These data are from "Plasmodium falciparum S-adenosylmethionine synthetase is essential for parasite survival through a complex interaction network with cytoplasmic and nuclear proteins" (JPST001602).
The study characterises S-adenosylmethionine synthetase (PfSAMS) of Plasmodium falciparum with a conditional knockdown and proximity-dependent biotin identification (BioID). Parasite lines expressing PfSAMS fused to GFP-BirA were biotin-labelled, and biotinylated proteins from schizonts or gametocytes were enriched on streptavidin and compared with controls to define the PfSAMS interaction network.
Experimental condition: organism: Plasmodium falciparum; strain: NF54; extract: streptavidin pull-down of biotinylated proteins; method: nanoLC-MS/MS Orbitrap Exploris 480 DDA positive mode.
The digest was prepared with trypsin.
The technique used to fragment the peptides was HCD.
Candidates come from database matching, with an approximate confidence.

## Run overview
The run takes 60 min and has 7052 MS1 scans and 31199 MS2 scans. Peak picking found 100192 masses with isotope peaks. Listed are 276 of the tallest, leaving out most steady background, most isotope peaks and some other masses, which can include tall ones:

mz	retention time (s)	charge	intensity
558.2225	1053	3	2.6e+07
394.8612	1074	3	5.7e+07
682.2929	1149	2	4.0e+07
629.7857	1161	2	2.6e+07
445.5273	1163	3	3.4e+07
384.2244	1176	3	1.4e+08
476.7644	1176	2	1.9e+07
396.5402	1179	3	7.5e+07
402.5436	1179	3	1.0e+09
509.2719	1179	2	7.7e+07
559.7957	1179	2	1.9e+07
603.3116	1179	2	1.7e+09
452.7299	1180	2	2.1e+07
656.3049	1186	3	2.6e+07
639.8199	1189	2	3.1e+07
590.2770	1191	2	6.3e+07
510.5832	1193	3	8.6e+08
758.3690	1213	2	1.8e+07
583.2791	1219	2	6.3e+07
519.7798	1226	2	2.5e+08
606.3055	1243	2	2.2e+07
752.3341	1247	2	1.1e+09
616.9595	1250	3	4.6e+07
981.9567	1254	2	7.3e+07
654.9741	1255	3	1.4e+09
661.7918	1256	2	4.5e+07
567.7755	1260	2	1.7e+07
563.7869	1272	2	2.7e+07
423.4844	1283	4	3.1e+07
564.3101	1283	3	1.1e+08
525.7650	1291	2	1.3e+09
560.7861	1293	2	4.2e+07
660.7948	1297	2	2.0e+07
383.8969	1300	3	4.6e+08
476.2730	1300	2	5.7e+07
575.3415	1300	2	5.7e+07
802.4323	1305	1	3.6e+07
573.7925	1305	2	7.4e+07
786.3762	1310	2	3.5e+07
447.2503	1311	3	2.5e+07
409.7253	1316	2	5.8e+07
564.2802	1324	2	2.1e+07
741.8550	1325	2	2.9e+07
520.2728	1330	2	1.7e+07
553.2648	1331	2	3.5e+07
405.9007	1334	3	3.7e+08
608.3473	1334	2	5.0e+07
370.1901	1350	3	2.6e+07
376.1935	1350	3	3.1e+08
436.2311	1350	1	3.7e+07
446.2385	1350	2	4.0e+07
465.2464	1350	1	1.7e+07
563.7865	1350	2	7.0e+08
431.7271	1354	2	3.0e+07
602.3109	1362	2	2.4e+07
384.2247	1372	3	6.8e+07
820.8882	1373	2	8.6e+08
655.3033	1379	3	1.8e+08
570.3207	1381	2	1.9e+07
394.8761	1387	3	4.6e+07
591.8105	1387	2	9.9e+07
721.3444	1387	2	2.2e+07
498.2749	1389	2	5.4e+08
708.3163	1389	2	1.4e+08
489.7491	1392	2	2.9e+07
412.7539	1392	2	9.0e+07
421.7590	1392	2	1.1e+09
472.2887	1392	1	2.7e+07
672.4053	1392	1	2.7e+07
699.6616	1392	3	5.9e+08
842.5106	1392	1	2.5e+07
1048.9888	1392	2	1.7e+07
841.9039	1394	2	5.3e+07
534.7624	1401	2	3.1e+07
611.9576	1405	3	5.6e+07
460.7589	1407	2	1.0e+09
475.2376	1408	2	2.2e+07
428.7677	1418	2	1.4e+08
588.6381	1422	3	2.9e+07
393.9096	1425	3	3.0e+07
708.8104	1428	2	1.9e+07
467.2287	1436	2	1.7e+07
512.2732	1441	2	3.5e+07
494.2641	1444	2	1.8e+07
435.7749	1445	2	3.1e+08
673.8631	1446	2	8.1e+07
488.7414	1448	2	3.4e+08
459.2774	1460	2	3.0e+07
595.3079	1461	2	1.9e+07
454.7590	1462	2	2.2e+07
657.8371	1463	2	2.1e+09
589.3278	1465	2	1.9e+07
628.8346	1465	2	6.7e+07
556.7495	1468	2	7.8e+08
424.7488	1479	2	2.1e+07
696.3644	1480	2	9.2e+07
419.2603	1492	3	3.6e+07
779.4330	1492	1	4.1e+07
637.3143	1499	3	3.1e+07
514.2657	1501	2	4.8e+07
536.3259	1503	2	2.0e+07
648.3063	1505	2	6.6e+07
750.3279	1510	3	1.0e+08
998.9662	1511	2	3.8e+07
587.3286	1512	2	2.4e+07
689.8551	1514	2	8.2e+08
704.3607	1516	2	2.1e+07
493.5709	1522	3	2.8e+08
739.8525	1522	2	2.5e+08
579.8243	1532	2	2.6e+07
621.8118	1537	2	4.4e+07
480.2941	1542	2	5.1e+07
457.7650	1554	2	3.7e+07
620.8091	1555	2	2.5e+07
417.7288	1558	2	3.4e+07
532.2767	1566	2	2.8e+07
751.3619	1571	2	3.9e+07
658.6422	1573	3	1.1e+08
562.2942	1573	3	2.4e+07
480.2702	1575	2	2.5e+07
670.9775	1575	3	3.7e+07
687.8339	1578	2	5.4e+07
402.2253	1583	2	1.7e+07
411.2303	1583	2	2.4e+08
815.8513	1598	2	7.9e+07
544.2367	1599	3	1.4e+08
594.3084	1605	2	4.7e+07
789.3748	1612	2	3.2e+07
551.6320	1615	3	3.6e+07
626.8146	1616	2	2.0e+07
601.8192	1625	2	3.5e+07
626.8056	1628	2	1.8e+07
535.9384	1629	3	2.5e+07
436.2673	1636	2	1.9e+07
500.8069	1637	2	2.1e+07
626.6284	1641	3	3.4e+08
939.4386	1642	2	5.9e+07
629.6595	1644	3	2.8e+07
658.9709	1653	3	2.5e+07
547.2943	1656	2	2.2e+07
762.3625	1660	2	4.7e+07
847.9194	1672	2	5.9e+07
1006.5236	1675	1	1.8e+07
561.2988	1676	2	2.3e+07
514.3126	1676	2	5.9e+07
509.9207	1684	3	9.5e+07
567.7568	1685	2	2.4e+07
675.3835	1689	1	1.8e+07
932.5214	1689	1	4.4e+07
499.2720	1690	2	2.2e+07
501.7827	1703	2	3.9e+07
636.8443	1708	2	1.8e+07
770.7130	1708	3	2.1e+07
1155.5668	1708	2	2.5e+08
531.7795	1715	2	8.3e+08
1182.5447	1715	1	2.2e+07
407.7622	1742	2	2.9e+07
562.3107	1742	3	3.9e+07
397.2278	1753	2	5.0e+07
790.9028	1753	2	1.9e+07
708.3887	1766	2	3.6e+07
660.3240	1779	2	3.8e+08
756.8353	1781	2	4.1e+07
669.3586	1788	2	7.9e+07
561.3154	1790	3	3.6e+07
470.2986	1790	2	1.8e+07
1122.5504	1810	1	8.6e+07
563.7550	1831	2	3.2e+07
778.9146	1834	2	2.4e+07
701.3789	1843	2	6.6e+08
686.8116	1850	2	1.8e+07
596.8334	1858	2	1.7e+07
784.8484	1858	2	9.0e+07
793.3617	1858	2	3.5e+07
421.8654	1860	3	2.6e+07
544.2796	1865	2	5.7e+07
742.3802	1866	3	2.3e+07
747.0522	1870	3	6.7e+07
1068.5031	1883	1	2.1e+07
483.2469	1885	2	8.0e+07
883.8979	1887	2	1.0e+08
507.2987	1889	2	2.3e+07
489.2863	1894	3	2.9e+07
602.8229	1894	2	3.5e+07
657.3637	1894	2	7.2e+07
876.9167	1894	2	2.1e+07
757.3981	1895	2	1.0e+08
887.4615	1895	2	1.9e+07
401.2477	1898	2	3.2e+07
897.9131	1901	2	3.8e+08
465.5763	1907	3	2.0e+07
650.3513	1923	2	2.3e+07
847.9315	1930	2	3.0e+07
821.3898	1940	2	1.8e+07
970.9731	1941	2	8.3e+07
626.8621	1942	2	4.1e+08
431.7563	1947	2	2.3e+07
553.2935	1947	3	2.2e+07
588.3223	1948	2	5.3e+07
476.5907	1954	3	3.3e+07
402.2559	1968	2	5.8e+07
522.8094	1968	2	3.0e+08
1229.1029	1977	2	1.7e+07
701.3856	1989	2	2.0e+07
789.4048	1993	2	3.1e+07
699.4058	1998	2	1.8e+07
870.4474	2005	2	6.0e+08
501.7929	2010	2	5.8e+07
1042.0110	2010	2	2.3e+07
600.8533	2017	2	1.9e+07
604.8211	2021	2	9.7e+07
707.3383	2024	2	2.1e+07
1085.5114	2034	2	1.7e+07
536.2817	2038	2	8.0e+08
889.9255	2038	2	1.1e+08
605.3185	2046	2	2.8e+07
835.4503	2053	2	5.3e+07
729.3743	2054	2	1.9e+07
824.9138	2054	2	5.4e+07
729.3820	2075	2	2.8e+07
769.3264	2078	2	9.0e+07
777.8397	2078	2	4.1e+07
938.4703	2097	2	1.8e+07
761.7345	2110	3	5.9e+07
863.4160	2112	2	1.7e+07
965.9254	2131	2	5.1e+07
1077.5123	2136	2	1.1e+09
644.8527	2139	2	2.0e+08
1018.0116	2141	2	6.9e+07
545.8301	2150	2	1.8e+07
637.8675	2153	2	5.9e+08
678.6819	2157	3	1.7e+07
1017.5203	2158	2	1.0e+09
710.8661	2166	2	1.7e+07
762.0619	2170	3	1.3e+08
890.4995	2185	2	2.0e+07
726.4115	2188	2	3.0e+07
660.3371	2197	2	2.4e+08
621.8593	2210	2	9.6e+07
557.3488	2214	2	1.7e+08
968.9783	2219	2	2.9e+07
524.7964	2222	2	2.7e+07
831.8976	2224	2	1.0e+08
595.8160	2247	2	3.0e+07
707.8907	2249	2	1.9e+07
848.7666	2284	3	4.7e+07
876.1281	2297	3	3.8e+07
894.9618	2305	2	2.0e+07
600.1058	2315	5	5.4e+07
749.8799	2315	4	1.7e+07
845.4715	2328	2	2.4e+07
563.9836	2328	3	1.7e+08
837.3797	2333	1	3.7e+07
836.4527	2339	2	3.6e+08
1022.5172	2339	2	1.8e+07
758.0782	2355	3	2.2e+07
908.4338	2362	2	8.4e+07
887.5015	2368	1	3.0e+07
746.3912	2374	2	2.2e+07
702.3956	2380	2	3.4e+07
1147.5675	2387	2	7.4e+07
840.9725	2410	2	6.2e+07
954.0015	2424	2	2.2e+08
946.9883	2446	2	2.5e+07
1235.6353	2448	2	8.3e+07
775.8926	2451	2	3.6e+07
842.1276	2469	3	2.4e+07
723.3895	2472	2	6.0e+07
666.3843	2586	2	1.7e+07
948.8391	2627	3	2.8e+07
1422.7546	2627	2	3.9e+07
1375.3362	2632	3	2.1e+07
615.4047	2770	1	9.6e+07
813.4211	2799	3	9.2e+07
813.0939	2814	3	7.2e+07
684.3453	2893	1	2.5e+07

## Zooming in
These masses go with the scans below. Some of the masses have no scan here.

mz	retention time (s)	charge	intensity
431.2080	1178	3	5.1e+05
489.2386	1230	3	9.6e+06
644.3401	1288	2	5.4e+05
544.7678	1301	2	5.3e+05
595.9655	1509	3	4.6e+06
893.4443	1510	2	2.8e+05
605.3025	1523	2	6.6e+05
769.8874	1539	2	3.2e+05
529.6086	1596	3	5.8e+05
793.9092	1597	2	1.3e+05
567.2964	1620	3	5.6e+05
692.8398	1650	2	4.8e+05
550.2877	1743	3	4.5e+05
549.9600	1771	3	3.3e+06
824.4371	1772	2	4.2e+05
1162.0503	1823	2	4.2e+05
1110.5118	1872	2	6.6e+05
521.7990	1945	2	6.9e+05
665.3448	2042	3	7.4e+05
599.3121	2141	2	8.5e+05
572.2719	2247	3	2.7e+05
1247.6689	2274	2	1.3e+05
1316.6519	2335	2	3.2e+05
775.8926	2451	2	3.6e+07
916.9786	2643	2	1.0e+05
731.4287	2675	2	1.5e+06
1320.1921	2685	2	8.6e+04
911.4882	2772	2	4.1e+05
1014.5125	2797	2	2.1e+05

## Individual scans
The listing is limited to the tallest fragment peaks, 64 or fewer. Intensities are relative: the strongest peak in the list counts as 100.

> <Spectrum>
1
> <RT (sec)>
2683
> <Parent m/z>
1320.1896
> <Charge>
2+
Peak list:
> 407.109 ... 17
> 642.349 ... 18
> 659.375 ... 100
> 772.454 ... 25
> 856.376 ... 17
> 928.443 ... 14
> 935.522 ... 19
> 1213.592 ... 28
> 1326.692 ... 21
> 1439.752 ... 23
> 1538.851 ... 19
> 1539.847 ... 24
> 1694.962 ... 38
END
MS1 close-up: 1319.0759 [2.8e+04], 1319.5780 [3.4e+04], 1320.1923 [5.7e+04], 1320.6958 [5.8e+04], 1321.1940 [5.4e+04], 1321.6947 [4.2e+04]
Best match: EVLNNNNFGVVIIDYYLPNTSIK (confidence 0.90)
Peak annotations: 659.375 [y6], 772.454 [y7], 935.522 [y8], 1213.592 [y10], 1326.692 [y11], 1439.752 [y12], 1538.851 [y13], 1694.962 [y15], 642.349 [y6-17], 1539.847 [y13 isotope]

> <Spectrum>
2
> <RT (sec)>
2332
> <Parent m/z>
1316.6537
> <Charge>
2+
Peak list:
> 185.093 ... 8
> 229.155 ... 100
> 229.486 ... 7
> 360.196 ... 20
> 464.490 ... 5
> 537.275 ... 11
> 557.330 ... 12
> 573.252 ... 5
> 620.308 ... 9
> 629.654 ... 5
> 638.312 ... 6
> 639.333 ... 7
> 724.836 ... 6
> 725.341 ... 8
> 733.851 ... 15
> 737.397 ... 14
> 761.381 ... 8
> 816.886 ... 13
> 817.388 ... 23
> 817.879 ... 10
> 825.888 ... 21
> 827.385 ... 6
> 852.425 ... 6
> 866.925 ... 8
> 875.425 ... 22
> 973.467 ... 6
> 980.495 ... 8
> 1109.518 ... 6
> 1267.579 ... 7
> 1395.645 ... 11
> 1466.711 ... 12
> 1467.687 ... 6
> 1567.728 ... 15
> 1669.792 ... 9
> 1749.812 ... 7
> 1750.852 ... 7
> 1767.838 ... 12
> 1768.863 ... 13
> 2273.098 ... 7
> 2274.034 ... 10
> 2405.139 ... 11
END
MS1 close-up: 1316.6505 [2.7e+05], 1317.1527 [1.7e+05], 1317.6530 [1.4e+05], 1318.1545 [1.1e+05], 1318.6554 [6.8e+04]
Best match: HQGTITVNEEGTQATTVTTVGFMPL (confidence 0.90)
Peak annotations: 229.155 [y2], 360.196 [y3], 537.275 [b5], 737.397 [b7], 980.495 [b9], 1109.518 [b10], 1267.579 [b12], 1395.645 [b13], 1466.711 [b14], 733.851 [b14^2+], 1567.728 [b15], 1767.838 [b17], 2273.098 [b22], 620.308 [b6-18], 724.836 [b14-18^2+], 725.341 [b14-17^2+], 825.888 [b16-18^2+], 1749.812 [b17-18], 1750.852 [b17-17], 875.425 [b17-18^2+]

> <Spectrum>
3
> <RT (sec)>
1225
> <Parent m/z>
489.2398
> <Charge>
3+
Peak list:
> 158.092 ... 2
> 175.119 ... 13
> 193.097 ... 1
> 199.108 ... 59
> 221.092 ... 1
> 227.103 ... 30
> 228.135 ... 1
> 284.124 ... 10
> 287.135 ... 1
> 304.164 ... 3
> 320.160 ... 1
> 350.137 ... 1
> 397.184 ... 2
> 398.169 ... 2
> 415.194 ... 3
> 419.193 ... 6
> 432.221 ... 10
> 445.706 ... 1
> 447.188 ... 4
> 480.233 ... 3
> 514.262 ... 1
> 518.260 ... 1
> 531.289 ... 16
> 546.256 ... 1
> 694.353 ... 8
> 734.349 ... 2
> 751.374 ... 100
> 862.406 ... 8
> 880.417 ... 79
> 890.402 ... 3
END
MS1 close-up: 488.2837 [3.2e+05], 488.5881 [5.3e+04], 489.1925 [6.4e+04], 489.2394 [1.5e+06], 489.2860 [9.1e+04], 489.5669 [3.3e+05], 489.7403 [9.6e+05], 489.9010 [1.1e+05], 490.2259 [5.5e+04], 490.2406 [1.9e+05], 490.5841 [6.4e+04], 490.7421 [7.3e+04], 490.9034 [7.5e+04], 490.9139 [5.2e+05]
Best match: KTGYGELNGNAGER (confidence 0.90)
Peak annotations: 175.119 [y1], 304.164 [y2], 432.221 [y4], 546.256 [y5], 480.233 [y9^2+], 158.092 [y1-17], 287.135 [y2-17], 415.194 [y4-17]

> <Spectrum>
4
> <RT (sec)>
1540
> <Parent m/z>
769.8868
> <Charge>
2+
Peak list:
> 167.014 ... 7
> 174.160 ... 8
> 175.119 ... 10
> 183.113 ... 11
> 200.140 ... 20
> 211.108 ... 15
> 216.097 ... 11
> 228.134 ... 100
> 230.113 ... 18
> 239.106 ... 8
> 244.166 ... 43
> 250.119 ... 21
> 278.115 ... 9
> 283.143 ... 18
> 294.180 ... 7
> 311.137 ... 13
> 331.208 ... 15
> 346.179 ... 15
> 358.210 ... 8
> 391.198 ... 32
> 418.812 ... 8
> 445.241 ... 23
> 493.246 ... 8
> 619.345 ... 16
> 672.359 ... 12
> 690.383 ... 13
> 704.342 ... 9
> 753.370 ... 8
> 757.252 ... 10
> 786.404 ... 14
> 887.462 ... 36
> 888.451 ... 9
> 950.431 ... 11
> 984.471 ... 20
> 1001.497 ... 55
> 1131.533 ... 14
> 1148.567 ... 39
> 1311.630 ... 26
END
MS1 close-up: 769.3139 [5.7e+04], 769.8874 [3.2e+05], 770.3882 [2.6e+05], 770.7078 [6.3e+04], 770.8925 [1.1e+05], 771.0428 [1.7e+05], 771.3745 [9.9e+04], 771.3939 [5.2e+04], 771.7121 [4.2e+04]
Best match: INYFNTNNISNPK (confidence 0.99)
Peak annotations: 244.166 [y2], 358.210 [y3], 445.241 [y4], 672.359 [y6], 786.404 [y7], 887.462 [y8], 1001.497 [y9], 1148.567 [y10], 1311.630 [y11], 228.134 [b2], 391.198 [b3], 753.370 [b6], 984.471 [y9-17], 1131.533 [y10-17], 704.342 [y12-18^2+], 211.108 [b2-17], 200.140 [a2], 216.097 [internal NT], 250.119 [internal NY-28], 278.115 [internal NY], 283.143 [internal YF-28], 311.137 [internal YF]

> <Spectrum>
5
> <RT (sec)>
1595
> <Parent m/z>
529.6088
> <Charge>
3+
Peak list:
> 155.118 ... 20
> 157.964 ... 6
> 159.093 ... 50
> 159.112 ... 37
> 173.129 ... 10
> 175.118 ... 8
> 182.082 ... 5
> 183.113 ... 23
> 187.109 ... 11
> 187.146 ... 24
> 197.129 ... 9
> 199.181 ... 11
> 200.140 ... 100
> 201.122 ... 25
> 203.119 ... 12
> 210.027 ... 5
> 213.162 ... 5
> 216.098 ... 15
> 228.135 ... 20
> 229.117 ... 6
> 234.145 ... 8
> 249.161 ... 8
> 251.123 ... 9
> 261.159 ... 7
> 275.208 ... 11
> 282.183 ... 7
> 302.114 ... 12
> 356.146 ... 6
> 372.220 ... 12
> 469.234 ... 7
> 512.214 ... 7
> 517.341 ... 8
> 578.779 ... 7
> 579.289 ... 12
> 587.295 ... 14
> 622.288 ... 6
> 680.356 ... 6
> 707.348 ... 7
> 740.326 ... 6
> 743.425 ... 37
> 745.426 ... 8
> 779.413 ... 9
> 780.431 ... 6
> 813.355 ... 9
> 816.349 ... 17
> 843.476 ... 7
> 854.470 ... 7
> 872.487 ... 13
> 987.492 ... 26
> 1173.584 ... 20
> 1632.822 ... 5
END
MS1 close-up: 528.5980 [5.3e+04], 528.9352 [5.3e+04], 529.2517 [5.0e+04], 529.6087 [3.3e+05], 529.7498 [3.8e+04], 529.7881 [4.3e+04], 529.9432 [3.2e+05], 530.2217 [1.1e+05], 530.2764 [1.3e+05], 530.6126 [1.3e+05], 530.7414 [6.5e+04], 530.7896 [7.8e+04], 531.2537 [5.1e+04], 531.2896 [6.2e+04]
Best match: NISVWDEPEEIKK (confidence 0.99)
Peak annotations: 275.208 [y2], 517.341 [y4], 743.425 [y6], 372.220 [y6^2+], 872.487 [y7], 987.492 [y8], 1173.584 [y9], 587.295 [y9^2+], 680.356 [y11^2+], 228.135 [b2], 854.470 [y7-18], 578.779 [y9-17^2+], 200.140 [a2], 159.112 [internal SV-28], 173.129 [internal IS-28], 183.113 [internal IS-18], 187.109 [internal SV], 201.122 [internal IS], 302.114 [internal WD], 356.146 [internal EPE], 469.234 [internal PEEI], 159.093 [Imm-W]

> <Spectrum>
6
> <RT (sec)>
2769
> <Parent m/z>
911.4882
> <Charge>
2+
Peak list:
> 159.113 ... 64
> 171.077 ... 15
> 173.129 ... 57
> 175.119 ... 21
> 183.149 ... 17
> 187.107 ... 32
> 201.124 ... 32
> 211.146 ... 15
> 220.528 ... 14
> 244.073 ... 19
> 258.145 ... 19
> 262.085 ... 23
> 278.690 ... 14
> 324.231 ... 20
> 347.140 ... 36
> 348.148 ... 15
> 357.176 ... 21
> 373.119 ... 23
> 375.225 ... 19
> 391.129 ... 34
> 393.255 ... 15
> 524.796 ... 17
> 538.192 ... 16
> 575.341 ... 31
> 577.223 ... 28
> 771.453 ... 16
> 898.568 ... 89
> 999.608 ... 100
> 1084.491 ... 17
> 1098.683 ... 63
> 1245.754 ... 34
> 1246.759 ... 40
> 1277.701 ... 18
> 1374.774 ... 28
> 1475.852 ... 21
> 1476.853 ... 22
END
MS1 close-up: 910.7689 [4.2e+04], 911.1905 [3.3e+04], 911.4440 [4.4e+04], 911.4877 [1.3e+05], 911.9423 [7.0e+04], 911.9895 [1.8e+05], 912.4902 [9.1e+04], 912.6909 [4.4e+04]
Best match: SVC(cam)TEFVTPLLSLVEK (confidence 0.99)
Peak annotations: 375.225 [y3], 575.341 [y5], 898.568 [y8], 999.608 [y9], 1098.683 [y10], 1245.754 [y11], 1374.774 [y12], 1475.852 [y13], 187.107 [b2], 347.140 [b3], 577.223 [b5], 258.145 [y2-18], 159.113 [a2], 173.129 [internal VT-28], 183.149 [internal PL-28], 201.124 [internal VT], 211.146 [internal PL], 262.085 [internal C(cam)T], 324.231 [internal PLL], 373.119 [internal C(cam)TE-18], 391.129 [internal C(cam)TE], 1246.759 [y11 isotope], 1476.853 [y13 isotope]

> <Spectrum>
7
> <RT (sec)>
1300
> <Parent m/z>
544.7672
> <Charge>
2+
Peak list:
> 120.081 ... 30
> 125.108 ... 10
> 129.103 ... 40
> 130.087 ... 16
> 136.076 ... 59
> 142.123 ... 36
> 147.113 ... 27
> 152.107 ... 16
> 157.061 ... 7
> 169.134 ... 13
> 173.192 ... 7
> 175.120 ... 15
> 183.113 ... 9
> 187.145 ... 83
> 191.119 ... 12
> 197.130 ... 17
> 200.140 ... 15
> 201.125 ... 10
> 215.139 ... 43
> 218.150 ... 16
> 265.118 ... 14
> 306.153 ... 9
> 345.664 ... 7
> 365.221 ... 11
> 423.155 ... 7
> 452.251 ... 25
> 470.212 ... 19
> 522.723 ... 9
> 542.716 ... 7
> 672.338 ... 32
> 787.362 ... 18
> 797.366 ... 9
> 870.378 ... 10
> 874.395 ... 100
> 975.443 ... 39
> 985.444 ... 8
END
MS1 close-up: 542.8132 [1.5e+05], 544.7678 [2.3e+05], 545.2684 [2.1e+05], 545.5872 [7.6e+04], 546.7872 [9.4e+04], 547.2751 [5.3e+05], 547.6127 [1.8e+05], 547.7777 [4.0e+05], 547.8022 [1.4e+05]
Best match: LTSDGYSFAK (confidence 0.99)
Peak annotations: 147.113 [y1], 218.150 [y2], 365.221 [y3], 452.251 [y4], 672.338 [y6], 787.362 [y7], 874.395 [y8], 975.443 [y9], 215.139 [b2], 129.103 [y1-18], 130.087 [y1-17], 200.140 [y2-18], 201.125 [y2-17], 197.130 [b2-18], 187.145 [a2], 423.155 [internal SDGY], 120.081 [Imm-F], 136.076 [Imm-Y]

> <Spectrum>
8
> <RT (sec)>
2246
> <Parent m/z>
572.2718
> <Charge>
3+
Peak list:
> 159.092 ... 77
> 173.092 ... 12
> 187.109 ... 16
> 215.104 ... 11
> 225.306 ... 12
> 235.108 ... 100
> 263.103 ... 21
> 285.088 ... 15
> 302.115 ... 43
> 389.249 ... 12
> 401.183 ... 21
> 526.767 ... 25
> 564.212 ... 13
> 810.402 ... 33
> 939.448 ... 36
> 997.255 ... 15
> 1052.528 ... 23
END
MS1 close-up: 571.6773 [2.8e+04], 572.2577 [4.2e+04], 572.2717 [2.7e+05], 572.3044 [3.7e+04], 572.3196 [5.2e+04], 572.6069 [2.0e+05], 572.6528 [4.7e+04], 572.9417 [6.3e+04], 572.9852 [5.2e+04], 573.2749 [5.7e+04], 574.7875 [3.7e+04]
Best match: not identified

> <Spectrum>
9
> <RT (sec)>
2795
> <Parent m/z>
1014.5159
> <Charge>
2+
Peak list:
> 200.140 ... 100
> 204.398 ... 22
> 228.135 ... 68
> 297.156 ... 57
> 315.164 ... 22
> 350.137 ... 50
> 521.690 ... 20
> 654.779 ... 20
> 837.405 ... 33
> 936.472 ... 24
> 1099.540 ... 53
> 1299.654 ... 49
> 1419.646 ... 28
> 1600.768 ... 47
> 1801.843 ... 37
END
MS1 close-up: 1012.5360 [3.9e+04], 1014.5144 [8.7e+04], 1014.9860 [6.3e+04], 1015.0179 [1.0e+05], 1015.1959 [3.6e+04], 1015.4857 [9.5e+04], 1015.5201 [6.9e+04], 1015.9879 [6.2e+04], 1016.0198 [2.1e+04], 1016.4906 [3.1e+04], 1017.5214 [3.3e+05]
Best match: NISISDVSLYVTTIMEDK (confidence 0.90)
Peak annotations: 837.405 [y7], 936.472 [y8], 1099.540 [y9], 1299.654 [y11], 1600.768 [y14], 228.135 [b2], 315.164 [b3], 297.156 [b3-18], 200.140 [a2]

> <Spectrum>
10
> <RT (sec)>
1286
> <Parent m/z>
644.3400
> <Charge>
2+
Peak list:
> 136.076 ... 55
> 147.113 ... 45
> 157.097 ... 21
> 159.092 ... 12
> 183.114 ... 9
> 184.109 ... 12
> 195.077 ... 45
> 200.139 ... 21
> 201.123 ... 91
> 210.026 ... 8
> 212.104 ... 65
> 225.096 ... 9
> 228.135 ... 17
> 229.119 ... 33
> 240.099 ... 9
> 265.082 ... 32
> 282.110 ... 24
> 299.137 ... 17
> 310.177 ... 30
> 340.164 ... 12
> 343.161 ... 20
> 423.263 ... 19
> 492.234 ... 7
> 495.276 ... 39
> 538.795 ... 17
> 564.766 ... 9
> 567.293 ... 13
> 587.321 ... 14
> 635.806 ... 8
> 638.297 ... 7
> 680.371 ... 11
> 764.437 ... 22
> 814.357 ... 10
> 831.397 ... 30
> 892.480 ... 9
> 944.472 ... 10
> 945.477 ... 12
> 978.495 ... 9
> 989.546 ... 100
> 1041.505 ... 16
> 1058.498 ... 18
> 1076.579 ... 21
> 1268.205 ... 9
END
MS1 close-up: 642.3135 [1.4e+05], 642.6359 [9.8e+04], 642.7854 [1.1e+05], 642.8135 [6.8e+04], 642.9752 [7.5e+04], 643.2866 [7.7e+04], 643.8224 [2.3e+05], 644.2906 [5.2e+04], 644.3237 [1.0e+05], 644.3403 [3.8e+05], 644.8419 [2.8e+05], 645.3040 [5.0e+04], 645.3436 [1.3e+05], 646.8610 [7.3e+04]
Best match: NPSPQNVQLYK (confidence 0.99)
Peak annotations: 147.113 [y1], 310.177 [y2], 423.263 [y3], 764.437 [y6], 892.480 [y7], 989.546 [y8], 495.276 [y8^2+], 1076.579 [y9], 538.795 [y9^2+], 587.321 [y10^2+], 212.104 [b2], 299.137 [b3], 638.297 [b6], 978.495 [b9], 195.077 [b2-17], 282.110 [b3-17], 184.109 [a2], 200.139 [internal VQ-28], 228.135 [internal VQ], 340.164 [internal PQN], 567.293 [internal PQNVQ], 136.076 [Imm-Y]

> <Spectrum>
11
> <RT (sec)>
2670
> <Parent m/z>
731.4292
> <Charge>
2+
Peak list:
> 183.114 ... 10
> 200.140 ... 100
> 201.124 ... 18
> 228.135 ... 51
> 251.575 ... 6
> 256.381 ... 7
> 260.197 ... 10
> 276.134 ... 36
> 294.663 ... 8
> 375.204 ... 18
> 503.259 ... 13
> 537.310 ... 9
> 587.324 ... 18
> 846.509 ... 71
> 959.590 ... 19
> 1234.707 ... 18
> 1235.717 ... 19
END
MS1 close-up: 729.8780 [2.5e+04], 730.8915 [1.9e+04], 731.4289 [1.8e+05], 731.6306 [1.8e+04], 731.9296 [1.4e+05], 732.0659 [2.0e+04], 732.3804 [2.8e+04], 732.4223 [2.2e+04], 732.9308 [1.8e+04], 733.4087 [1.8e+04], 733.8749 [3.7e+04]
Best match: NIFQIPLVNYIK (confidence 0.99)
Peak annotations: 260.197 [y2], 537.310 [y4], 846.509 [y7], 959.590 [y8], 1234.707 [y10], 228.135 [b2], 375.204 [b3], 503.259 [b4], 200.140 [a2], 276.134 [internal FQ], 1235.717 [y10 isotope]

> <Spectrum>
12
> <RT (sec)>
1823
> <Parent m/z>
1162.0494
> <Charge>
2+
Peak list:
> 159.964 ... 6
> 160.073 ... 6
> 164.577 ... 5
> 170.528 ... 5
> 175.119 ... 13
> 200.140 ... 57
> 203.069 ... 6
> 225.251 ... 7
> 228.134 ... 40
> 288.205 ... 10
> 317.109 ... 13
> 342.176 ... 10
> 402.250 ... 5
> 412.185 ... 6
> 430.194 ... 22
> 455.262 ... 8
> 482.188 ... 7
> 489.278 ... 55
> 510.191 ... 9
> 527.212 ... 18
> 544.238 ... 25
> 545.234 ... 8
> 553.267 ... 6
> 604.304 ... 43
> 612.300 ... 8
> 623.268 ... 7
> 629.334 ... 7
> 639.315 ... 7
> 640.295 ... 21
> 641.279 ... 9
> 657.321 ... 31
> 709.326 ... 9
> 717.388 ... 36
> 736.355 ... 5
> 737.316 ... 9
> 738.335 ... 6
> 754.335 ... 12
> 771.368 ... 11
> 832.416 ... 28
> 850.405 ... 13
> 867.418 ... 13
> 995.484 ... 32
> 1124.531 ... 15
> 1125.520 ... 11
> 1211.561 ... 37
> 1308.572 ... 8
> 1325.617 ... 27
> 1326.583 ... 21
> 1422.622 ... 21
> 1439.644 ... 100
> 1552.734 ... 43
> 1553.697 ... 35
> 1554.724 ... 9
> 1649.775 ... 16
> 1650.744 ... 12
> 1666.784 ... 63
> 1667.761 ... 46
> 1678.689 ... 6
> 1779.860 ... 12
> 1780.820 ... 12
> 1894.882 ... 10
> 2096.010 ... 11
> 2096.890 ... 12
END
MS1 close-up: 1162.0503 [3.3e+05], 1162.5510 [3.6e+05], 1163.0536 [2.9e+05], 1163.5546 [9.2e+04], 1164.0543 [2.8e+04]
Best match: NISDNLNINNSEYDIDSNIR (confidence 0.99)
Peak annotations: 175.119 [y1], 288.205 [y2], 402.250 [y3], 489.278 [y4], 604.304 [y5], 717.388 [y6], 832.416 [y7], 995.484 [y8], 1124.531 [y9], 1211.561 [y10], 1325.617 [y11], 1439.644 [y12], 1552.734 [y13], 1666.784 [y14], 1779.860 [y15], 228.134 [b2], 430.194 [b4], 544.238 [b5], 657.321 [b6], 771.368 [b7], 1308.572 [y11-17], 1422.622 [y12-17], 412.185 [b4-18], 527.212 [b5-17], 639.315 [b6-18], 640.295 [b6-17], 754.335 [b7-17], 867.418 [b8-17], 200.140 [a2], 203.069 [internal SD], 317.109 [internal SDN], 342.176 [internal NLN], 455.262 [internal NLNI]

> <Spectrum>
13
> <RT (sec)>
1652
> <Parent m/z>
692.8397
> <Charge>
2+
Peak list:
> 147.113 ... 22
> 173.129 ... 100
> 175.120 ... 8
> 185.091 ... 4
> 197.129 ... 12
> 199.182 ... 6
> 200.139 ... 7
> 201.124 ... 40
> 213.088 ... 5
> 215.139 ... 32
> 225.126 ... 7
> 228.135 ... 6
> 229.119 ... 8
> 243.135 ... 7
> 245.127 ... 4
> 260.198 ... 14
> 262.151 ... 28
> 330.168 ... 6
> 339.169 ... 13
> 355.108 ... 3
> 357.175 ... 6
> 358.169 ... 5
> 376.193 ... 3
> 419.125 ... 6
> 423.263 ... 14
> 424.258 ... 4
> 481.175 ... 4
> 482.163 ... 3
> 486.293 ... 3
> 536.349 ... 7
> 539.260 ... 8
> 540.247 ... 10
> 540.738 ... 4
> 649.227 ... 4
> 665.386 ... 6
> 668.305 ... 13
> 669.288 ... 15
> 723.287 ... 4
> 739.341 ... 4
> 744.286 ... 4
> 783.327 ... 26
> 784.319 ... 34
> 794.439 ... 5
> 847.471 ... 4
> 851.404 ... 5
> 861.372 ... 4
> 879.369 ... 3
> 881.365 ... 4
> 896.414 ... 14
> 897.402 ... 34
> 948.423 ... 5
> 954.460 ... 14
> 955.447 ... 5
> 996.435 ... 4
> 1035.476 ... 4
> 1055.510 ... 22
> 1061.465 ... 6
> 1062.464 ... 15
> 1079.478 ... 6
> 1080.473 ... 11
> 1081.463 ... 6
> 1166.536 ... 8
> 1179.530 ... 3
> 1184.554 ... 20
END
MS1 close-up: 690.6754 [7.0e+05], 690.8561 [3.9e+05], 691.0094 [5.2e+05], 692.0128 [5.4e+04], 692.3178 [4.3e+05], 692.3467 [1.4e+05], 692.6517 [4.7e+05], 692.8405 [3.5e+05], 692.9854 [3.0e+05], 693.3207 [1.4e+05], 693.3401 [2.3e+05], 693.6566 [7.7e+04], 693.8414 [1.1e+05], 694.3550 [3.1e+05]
Best match: SLETC(cam)EEIYLK (confidence 0.99)
Peak annotations: 147.113 [y1], 260.198 [y2], 423.263 [y3], 536.349 [y4], 665.386 [y5], 794.439 [y6], 954.460 [y7], 1055.510 [y8], 1184.554 [y9], 201.124 [b2], 330.168 [b3], 1166.536 [y9-18], 173.129 [a2], 419.125 [internal C(cam)EE]

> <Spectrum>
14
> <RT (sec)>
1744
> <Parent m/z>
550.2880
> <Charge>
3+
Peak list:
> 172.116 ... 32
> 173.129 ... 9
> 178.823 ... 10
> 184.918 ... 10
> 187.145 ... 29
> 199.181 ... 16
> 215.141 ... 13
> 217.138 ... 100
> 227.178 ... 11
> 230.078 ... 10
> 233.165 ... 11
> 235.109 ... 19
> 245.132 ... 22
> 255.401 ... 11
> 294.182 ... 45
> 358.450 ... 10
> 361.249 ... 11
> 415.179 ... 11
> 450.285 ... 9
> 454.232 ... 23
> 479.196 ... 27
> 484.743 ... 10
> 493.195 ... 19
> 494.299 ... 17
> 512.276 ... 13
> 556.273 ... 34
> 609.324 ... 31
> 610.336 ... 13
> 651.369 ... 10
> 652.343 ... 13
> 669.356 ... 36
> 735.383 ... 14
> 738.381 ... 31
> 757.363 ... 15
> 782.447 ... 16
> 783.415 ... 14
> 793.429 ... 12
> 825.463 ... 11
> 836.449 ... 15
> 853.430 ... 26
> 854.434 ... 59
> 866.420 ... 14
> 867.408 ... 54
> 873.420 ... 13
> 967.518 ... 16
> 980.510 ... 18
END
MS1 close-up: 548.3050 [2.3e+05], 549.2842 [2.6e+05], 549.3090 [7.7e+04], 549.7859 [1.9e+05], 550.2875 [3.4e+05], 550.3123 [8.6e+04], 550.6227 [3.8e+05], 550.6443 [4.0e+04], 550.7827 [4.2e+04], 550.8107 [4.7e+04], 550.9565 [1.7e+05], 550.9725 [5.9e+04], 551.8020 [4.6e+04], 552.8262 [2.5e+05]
Best match: KSPNELIEEN(deam)SIFK (confidence 0.99)
Peak annotations: 294.182 [y2], 494.299 [y4], 609.324 [y5], 867.408 [y7], 556.273 [b5], 669.356 [b6], 782.447 [b7], 454.232 [internal PNEL]

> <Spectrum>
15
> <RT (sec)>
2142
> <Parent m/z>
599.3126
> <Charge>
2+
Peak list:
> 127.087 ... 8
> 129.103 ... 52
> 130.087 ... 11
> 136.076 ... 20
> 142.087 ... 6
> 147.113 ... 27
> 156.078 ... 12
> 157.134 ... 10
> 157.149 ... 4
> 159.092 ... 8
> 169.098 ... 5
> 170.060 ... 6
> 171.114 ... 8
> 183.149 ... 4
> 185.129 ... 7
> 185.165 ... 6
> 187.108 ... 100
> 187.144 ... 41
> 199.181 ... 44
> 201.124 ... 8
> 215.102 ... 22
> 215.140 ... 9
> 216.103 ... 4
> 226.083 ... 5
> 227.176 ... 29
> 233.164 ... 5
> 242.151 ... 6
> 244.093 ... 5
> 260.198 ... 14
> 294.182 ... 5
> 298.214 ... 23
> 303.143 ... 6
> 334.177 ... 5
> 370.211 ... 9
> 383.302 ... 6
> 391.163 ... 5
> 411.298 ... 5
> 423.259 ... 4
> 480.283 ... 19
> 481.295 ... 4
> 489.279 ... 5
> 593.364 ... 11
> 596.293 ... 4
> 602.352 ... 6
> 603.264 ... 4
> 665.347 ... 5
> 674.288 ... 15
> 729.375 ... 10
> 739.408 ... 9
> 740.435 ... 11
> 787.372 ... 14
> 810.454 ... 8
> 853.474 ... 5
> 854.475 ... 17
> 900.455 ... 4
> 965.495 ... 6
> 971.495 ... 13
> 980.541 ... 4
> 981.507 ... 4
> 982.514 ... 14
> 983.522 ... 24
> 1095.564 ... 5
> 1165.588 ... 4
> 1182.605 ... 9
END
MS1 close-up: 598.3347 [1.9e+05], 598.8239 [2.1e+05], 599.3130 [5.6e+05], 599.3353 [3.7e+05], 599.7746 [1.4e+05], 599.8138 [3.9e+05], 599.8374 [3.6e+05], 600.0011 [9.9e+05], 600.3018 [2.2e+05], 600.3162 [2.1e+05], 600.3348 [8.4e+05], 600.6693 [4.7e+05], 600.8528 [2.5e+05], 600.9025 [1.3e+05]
Best match: DVENFIGYLK (confidence 0.99)
Peak annotations: 147.113 [y1], 260.198 [y2], 423.259 [y3], 480.283 [y4], 593.364 [y5], 740.435 [y6], 854.475 [y7], 983.522 [y8], 215.102 [b2], 129.103 [y1-18], 130.087 [y1-17], 187.108 [a2], 334.177 [internal IGY], 391.163 [internal ENF], 136.076 [Imm-Y]

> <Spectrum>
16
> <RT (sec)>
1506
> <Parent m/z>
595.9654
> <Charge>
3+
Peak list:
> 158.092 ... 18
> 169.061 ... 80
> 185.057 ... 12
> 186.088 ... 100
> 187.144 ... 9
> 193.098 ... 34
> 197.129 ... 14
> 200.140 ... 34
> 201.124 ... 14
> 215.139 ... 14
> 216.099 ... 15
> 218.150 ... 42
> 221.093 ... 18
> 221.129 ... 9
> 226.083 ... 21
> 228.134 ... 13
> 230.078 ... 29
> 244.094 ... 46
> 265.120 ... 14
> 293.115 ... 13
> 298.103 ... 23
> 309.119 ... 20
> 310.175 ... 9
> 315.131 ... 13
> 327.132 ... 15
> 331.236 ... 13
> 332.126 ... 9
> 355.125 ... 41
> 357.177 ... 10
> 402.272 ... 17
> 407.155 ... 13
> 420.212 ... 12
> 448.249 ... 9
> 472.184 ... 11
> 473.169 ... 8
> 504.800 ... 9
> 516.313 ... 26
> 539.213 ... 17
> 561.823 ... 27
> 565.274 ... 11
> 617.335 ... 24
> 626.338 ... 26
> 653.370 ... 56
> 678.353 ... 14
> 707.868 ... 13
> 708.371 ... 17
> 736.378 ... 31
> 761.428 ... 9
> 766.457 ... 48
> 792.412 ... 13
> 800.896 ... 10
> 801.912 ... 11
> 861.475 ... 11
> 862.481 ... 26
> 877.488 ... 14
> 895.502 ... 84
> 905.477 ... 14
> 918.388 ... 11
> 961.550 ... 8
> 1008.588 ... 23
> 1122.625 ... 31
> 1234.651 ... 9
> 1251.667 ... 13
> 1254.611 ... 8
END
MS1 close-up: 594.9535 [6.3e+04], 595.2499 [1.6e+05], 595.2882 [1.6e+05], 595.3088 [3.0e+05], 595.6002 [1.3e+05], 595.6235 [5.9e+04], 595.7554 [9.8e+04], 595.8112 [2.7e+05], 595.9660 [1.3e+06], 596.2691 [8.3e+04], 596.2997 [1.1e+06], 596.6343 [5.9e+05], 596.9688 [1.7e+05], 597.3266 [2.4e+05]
Best match: ANEGYENIELHNALAK (confidence 0.99)
Peak annotations: 218.150 [y2], 331.236 [y3], 402.272 [y4], 516.313 [y5], 653.370 [y6], 766.457 [y7], 895.502 [y8], 448.249 [y8^2+], 1008.588 [y9], 504.800 [y9^2+], 1122.625 [y10], 561.823 [y10^2+], 1251.667 [y11], 626.338 [y11^2+], 707.868 [y12^2+], 736.378 [y13^2+], 800.896 [y14^2+], 186.088 [b2], 315.131 [b3], 200.140 [y2-18], 201.124 [y2-17], 877.488 [y8-18], 1234.651 [y11-17], 617.335 [y11-18^2+], 169.061 [b2-17], 298.103 [b3-17], 355.125 [b4-17], 158.092 [a2], 193.098 [internal GY-28], 216.099 [internal NE-28], 221.093 [internal GY], 226.083 [internal NE-18], 228.134 [internal NI], 244.094 [internal NE], 265.120 [internal YE-28], 293.115 [internal YE], 357.177 [internal ENI], 407.155 [internal YEN], 708.371 [y12^2+ isotope]

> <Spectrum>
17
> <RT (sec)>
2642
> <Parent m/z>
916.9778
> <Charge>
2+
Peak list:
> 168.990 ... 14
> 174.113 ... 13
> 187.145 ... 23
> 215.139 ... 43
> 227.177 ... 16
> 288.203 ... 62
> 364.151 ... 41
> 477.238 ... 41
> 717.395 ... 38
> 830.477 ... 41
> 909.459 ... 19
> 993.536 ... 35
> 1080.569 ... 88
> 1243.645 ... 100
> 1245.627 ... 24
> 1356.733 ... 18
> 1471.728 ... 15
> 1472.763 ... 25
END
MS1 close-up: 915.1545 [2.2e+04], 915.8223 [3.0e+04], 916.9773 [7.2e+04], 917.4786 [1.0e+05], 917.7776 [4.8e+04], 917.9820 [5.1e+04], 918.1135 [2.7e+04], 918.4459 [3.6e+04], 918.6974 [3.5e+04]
Best match: ITFDLYSYITNVDIR (confidence 0.99)
Peak annotations: 288.203 [y2], 717.395 [y6], 830.477 [y7], 993.536 [y8], 1080.569 [y9], 1243.645 [y10], 1356.733 [y11], 1471.728 [y12], 215.139 [b2], 477.238 [b4], 187.145 [a2], 364.151 [internal TFD]

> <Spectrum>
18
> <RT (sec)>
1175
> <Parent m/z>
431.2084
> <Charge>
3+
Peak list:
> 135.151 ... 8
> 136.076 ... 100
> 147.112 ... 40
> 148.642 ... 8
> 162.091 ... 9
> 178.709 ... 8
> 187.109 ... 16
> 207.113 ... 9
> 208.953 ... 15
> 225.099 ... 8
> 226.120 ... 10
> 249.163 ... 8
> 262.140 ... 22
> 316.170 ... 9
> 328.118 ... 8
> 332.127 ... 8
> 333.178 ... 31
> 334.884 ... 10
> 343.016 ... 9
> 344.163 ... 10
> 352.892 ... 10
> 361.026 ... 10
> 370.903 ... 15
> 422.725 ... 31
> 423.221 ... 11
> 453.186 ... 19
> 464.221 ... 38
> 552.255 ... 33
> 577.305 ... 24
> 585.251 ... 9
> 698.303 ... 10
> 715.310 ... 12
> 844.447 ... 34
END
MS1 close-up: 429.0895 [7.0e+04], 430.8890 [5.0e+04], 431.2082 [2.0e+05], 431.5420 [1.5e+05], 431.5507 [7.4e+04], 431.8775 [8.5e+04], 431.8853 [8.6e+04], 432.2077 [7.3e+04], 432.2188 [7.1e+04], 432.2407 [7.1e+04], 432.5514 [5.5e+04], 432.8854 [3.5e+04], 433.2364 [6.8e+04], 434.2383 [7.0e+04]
Best match: NSHNVYIMADK (confidence 0.99)
Peak annotations: 147.112 [y1], 262.140 [y2], 333.178 [y3], 464.221 [y4], 577.305 [y5], 453.186 [b4], 552.255 [b5], 715.310 [b6], 225.099 [internal SH], 316.170 [internal IMA], 136.076 [Imm-Y]

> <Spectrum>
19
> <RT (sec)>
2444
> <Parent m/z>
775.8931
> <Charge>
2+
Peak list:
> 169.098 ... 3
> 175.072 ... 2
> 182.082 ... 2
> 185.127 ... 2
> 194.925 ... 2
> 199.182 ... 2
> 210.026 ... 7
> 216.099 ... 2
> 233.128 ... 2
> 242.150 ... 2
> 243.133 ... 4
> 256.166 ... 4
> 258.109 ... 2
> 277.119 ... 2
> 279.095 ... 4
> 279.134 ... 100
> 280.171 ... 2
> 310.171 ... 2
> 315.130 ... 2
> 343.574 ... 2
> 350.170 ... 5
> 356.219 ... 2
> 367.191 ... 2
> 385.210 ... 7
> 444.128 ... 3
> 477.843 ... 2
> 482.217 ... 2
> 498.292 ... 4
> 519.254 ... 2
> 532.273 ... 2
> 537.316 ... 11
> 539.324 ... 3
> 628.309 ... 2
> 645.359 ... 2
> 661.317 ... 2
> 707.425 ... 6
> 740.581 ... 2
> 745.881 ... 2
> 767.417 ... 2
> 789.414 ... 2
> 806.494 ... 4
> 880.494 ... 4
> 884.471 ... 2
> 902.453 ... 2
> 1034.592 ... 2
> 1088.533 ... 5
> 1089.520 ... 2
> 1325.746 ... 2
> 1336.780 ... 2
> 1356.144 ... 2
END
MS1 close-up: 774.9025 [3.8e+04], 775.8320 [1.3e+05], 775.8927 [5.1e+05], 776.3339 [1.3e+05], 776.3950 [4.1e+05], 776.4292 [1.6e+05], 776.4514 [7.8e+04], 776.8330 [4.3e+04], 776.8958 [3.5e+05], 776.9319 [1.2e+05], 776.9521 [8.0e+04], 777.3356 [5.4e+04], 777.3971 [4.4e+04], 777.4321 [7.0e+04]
Best match: AALELFEQEGLAPY (confidence 0.99)
Peak annotations: 182.082 [y1], 279.134 [y2], 350.170 [y3], 256.166 [b3], 385.210 [b4], 498.292 [b5], 645.359 [b6], 902.453 [b8], 1088.533 [b10], 367.191 [b4-18], 169.098 [internal AP], 185.127 [internal AL], 242.150 [internal GLA], 243.133 [internal LE], 258.109 [internal EQ], 277.119 [internal FE], 315.130 [internal QEG], 356.219 [internal LEL]

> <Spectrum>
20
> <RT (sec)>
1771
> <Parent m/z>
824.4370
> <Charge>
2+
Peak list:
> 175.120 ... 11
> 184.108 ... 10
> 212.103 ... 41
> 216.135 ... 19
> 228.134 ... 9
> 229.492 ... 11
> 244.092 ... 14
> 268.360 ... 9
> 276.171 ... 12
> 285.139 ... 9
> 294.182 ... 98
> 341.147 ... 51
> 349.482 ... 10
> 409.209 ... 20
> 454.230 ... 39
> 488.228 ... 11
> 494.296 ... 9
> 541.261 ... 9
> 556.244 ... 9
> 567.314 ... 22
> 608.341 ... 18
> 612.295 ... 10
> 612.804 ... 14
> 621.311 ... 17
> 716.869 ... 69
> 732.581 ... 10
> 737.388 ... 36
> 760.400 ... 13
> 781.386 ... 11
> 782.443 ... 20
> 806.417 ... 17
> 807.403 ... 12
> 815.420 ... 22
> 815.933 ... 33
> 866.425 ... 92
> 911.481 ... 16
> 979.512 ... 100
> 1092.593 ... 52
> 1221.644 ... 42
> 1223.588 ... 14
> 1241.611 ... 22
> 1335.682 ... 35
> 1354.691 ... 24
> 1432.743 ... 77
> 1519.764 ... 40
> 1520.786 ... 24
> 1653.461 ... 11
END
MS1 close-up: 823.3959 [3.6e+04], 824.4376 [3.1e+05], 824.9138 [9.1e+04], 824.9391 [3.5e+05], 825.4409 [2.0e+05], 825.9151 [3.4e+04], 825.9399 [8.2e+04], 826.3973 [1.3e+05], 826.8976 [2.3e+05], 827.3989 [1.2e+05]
Compared with scan 14, this peptide measures about 0.98 Da lighter. Recurring here: scan 14's b7, y2 and y4. Moved by the same mass: that scan's y5 to 608.341, y7 to 866.425.
Best match: KSPNELIEENSIFK (confidence 0.99)
Peak annotations: 294.182 [y2], 494.296 [y4], 608.341 [y5], 737.388 [y6], 866.425 [y7], 979.512 [y8], 1092.593 [y9], 1221.644 [y10], 1335.682 [y11], 1432.743 [y12], 716.869 [y12^2+], 1519.764 [y13], 760.400 [y13^2+], 216.135 [b2], 782.443 [b7], 911.481 [b8], 1241.611 [b11], 621.311 [b11^2+], 1354.691 [b12], 276.171 [y2-18], 1223.588 [b11-18], 612.295 [b11-18^2+], 815.420 [p-18^2+], 815.933 [p-17^2+], 184.108 [internal PN-28], 212.103 [internal PN], 244.092 [internal NE], 341.147 [internal PNE], 454.230 [internal PNEL], 567.314 [internal PNELI]

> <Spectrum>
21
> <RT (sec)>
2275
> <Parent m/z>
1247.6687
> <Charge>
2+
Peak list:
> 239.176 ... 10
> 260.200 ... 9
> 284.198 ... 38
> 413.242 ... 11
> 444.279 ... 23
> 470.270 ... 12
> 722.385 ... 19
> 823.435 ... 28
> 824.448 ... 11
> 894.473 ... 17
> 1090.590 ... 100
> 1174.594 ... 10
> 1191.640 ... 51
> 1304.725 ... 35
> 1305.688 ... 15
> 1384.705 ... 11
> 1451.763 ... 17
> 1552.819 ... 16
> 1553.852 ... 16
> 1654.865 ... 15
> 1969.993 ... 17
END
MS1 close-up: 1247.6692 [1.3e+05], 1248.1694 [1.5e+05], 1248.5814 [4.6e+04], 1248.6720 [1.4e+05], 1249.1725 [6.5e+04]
Best match: GIIIENSNTTFLTPVATGNQYLK (confidence 0.90)
Peak annotations: 260.200 [y2], 722.385 [y6], 823.435 [y7], 894.473 [y8], 1090.590 [y10], 1191.640 [y11], 1304.725 [y12], 284.198 [b3], 1654.865 [b16-17]

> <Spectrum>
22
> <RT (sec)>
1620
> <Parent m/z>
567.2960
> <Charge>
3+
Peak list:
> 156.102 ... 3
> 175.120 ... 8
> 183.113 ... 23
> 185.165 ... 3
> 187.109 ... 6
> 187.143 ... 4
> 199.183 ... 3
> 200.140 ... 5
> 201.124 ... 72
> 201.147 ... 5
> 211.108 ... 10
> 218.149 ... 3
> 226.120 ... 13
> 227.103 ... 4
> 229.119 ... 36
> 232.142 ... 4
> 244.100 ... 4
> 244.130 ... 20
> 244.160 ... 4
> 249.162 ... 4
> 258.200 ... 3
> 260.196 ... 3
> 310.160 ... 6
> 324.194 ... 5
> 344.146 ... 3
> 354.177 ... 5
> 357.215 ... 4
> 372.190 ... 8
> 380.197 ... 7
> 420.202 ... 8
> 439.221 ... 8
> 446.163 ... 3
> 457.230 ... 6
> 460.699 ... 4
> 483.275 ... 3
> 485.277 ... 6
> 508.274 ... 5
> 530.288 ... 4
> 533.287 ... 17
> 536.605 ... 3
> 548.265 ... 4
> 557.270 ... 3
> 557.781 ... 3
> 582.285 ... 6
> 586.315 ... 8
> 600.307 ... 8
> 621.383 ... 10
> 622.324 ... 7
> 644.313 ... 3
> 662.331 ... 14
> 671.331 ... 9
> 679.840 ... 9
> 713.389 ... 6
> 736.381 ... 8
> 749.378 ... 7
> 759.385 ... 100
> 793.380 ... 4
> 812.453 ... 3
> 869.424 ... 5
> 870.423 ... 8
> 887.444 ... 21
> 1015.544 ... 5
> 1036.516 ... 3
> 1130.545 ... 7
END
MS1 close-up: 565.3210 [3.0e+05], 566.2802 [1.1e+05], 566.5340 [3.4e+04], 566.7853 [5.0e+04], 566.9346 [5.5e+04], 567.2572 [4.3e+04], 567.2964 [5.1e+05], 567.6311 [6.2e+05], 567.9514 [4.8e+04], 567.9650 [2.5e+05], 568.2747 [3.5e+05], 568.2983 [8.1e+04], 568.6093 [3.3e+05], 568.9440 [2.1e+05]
Best match: EVIDIDKQPELMNR (confidence 0.99)
Peak annotations: 175.120 [y1], 420.202 [y3], 533.287 [y4], 662.331 [y5], 759.385 [y6], 380.197 [y6^2+], 887.444 [y7], 1015.544 [y8], 508.274 [y8^2+], 1130.545 [y9], 622.324 [y10^2+], 679.840 [y11^2+], 736.381 [y12^2+], 229.119 [b2], 457.230 [b4], 644.313 [y5-18], 869.424 [y7-18], 870.423 [y7-17], 557.270 [y9-17^2+], 671.331 [y11-17^2+], 211.108 [b2-18], 324.194 [b3-18], 439.221 [b4-18], 201.124 [a2], 226.120 [internal QP], 227.103 [internal PE], 244.130 [internal DK], 344.146 [internal DID], 357.215 [internal IDK], 372.190 [internal DKQ]

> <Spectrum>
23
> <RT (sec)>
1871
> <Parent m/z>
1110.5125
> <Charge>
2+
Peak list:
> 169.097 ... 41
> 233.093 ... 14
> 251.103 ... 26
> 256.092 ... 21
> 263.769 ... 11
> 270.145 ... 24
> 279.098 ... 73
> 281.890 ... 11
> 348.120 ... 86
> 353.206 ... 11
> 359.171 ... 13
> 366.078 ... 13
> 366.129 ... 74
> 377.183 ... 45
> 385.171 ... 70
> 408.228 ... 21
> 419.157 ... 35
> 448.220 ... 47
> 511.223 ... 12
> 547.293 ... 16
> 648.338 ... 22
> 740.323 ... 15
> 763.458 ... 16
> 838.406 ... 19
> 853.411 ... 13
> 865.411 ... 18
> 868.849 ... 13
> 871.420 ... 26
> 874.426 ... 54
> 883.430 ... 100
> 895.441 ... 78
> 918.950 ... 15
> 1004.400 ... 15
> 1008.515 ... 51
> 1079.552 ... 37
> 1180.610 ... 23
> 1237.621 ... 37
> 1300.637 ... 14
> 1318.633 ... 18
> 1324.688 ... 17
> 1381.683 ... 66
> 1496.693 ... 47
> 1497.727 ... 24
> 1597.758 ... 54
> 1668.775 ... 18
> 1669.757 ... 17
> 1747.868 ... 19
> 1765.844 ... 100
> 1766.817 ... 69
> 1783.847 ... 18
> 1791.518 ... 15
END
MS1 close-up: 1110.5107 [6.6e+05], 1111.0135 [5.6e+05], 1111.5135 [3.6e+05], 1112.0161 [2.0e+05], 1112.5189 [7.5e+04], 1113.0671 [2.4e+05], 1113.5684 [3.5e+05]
Best match: not identified

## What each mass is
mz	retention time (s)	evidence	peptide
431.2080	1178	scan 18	NSHNVYIMADK
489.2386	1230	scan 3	KTGYGELNGNAGER
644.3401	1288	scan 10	NPSPQNVQLYK
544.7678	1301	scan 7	LTSDGYSFAK
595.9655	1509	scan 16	ANEGYENIELHNALAK
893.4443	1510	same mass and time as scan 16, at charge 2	ANEGYENIELHNALAK
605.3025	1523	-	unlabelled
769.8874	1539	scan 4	INYFNTNNISNPK
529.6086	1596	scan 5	NISVWDEPEEIKK
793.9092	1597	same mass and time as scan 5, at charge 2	NISVWDEPEEIKK
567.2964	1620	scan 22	EVIDIDKQPELMNR
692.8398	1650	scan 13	SLETC(cam)EEIYLK
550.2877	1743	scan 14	KSPNELIEEN(deam)SIFK
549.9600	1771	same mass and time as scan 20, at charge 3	KSPNELIEENSIFK
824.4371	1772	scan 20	KSPNELIEENSIFK
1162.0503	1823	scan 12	NISDNLNINNSEYDIDSNIR
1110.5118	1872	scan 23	unlabelled
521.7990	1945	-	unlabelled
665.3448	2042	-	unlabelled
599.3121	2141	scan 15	DVENFIGYLK
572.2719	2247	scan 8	unlabelled
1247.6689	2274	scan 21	GIIIENSNTTFLTPVATGNQYLK
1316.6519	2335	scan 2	HQGTITVNEEGTQATTVTTVGFMPL
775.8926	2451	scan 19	AALELFEQEGLAPY
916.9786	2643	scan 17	ITFDLYSYITNVDIR
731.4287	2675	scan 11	NIFQIPLVNYIK
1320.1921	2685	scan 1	EVLNNNNFGVVIIDYYLPNTSIK
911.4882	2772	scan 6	SVC(cam)TEFVTPLLSLVEK
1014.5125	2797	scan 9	NISISDVSLYVTTIMEDK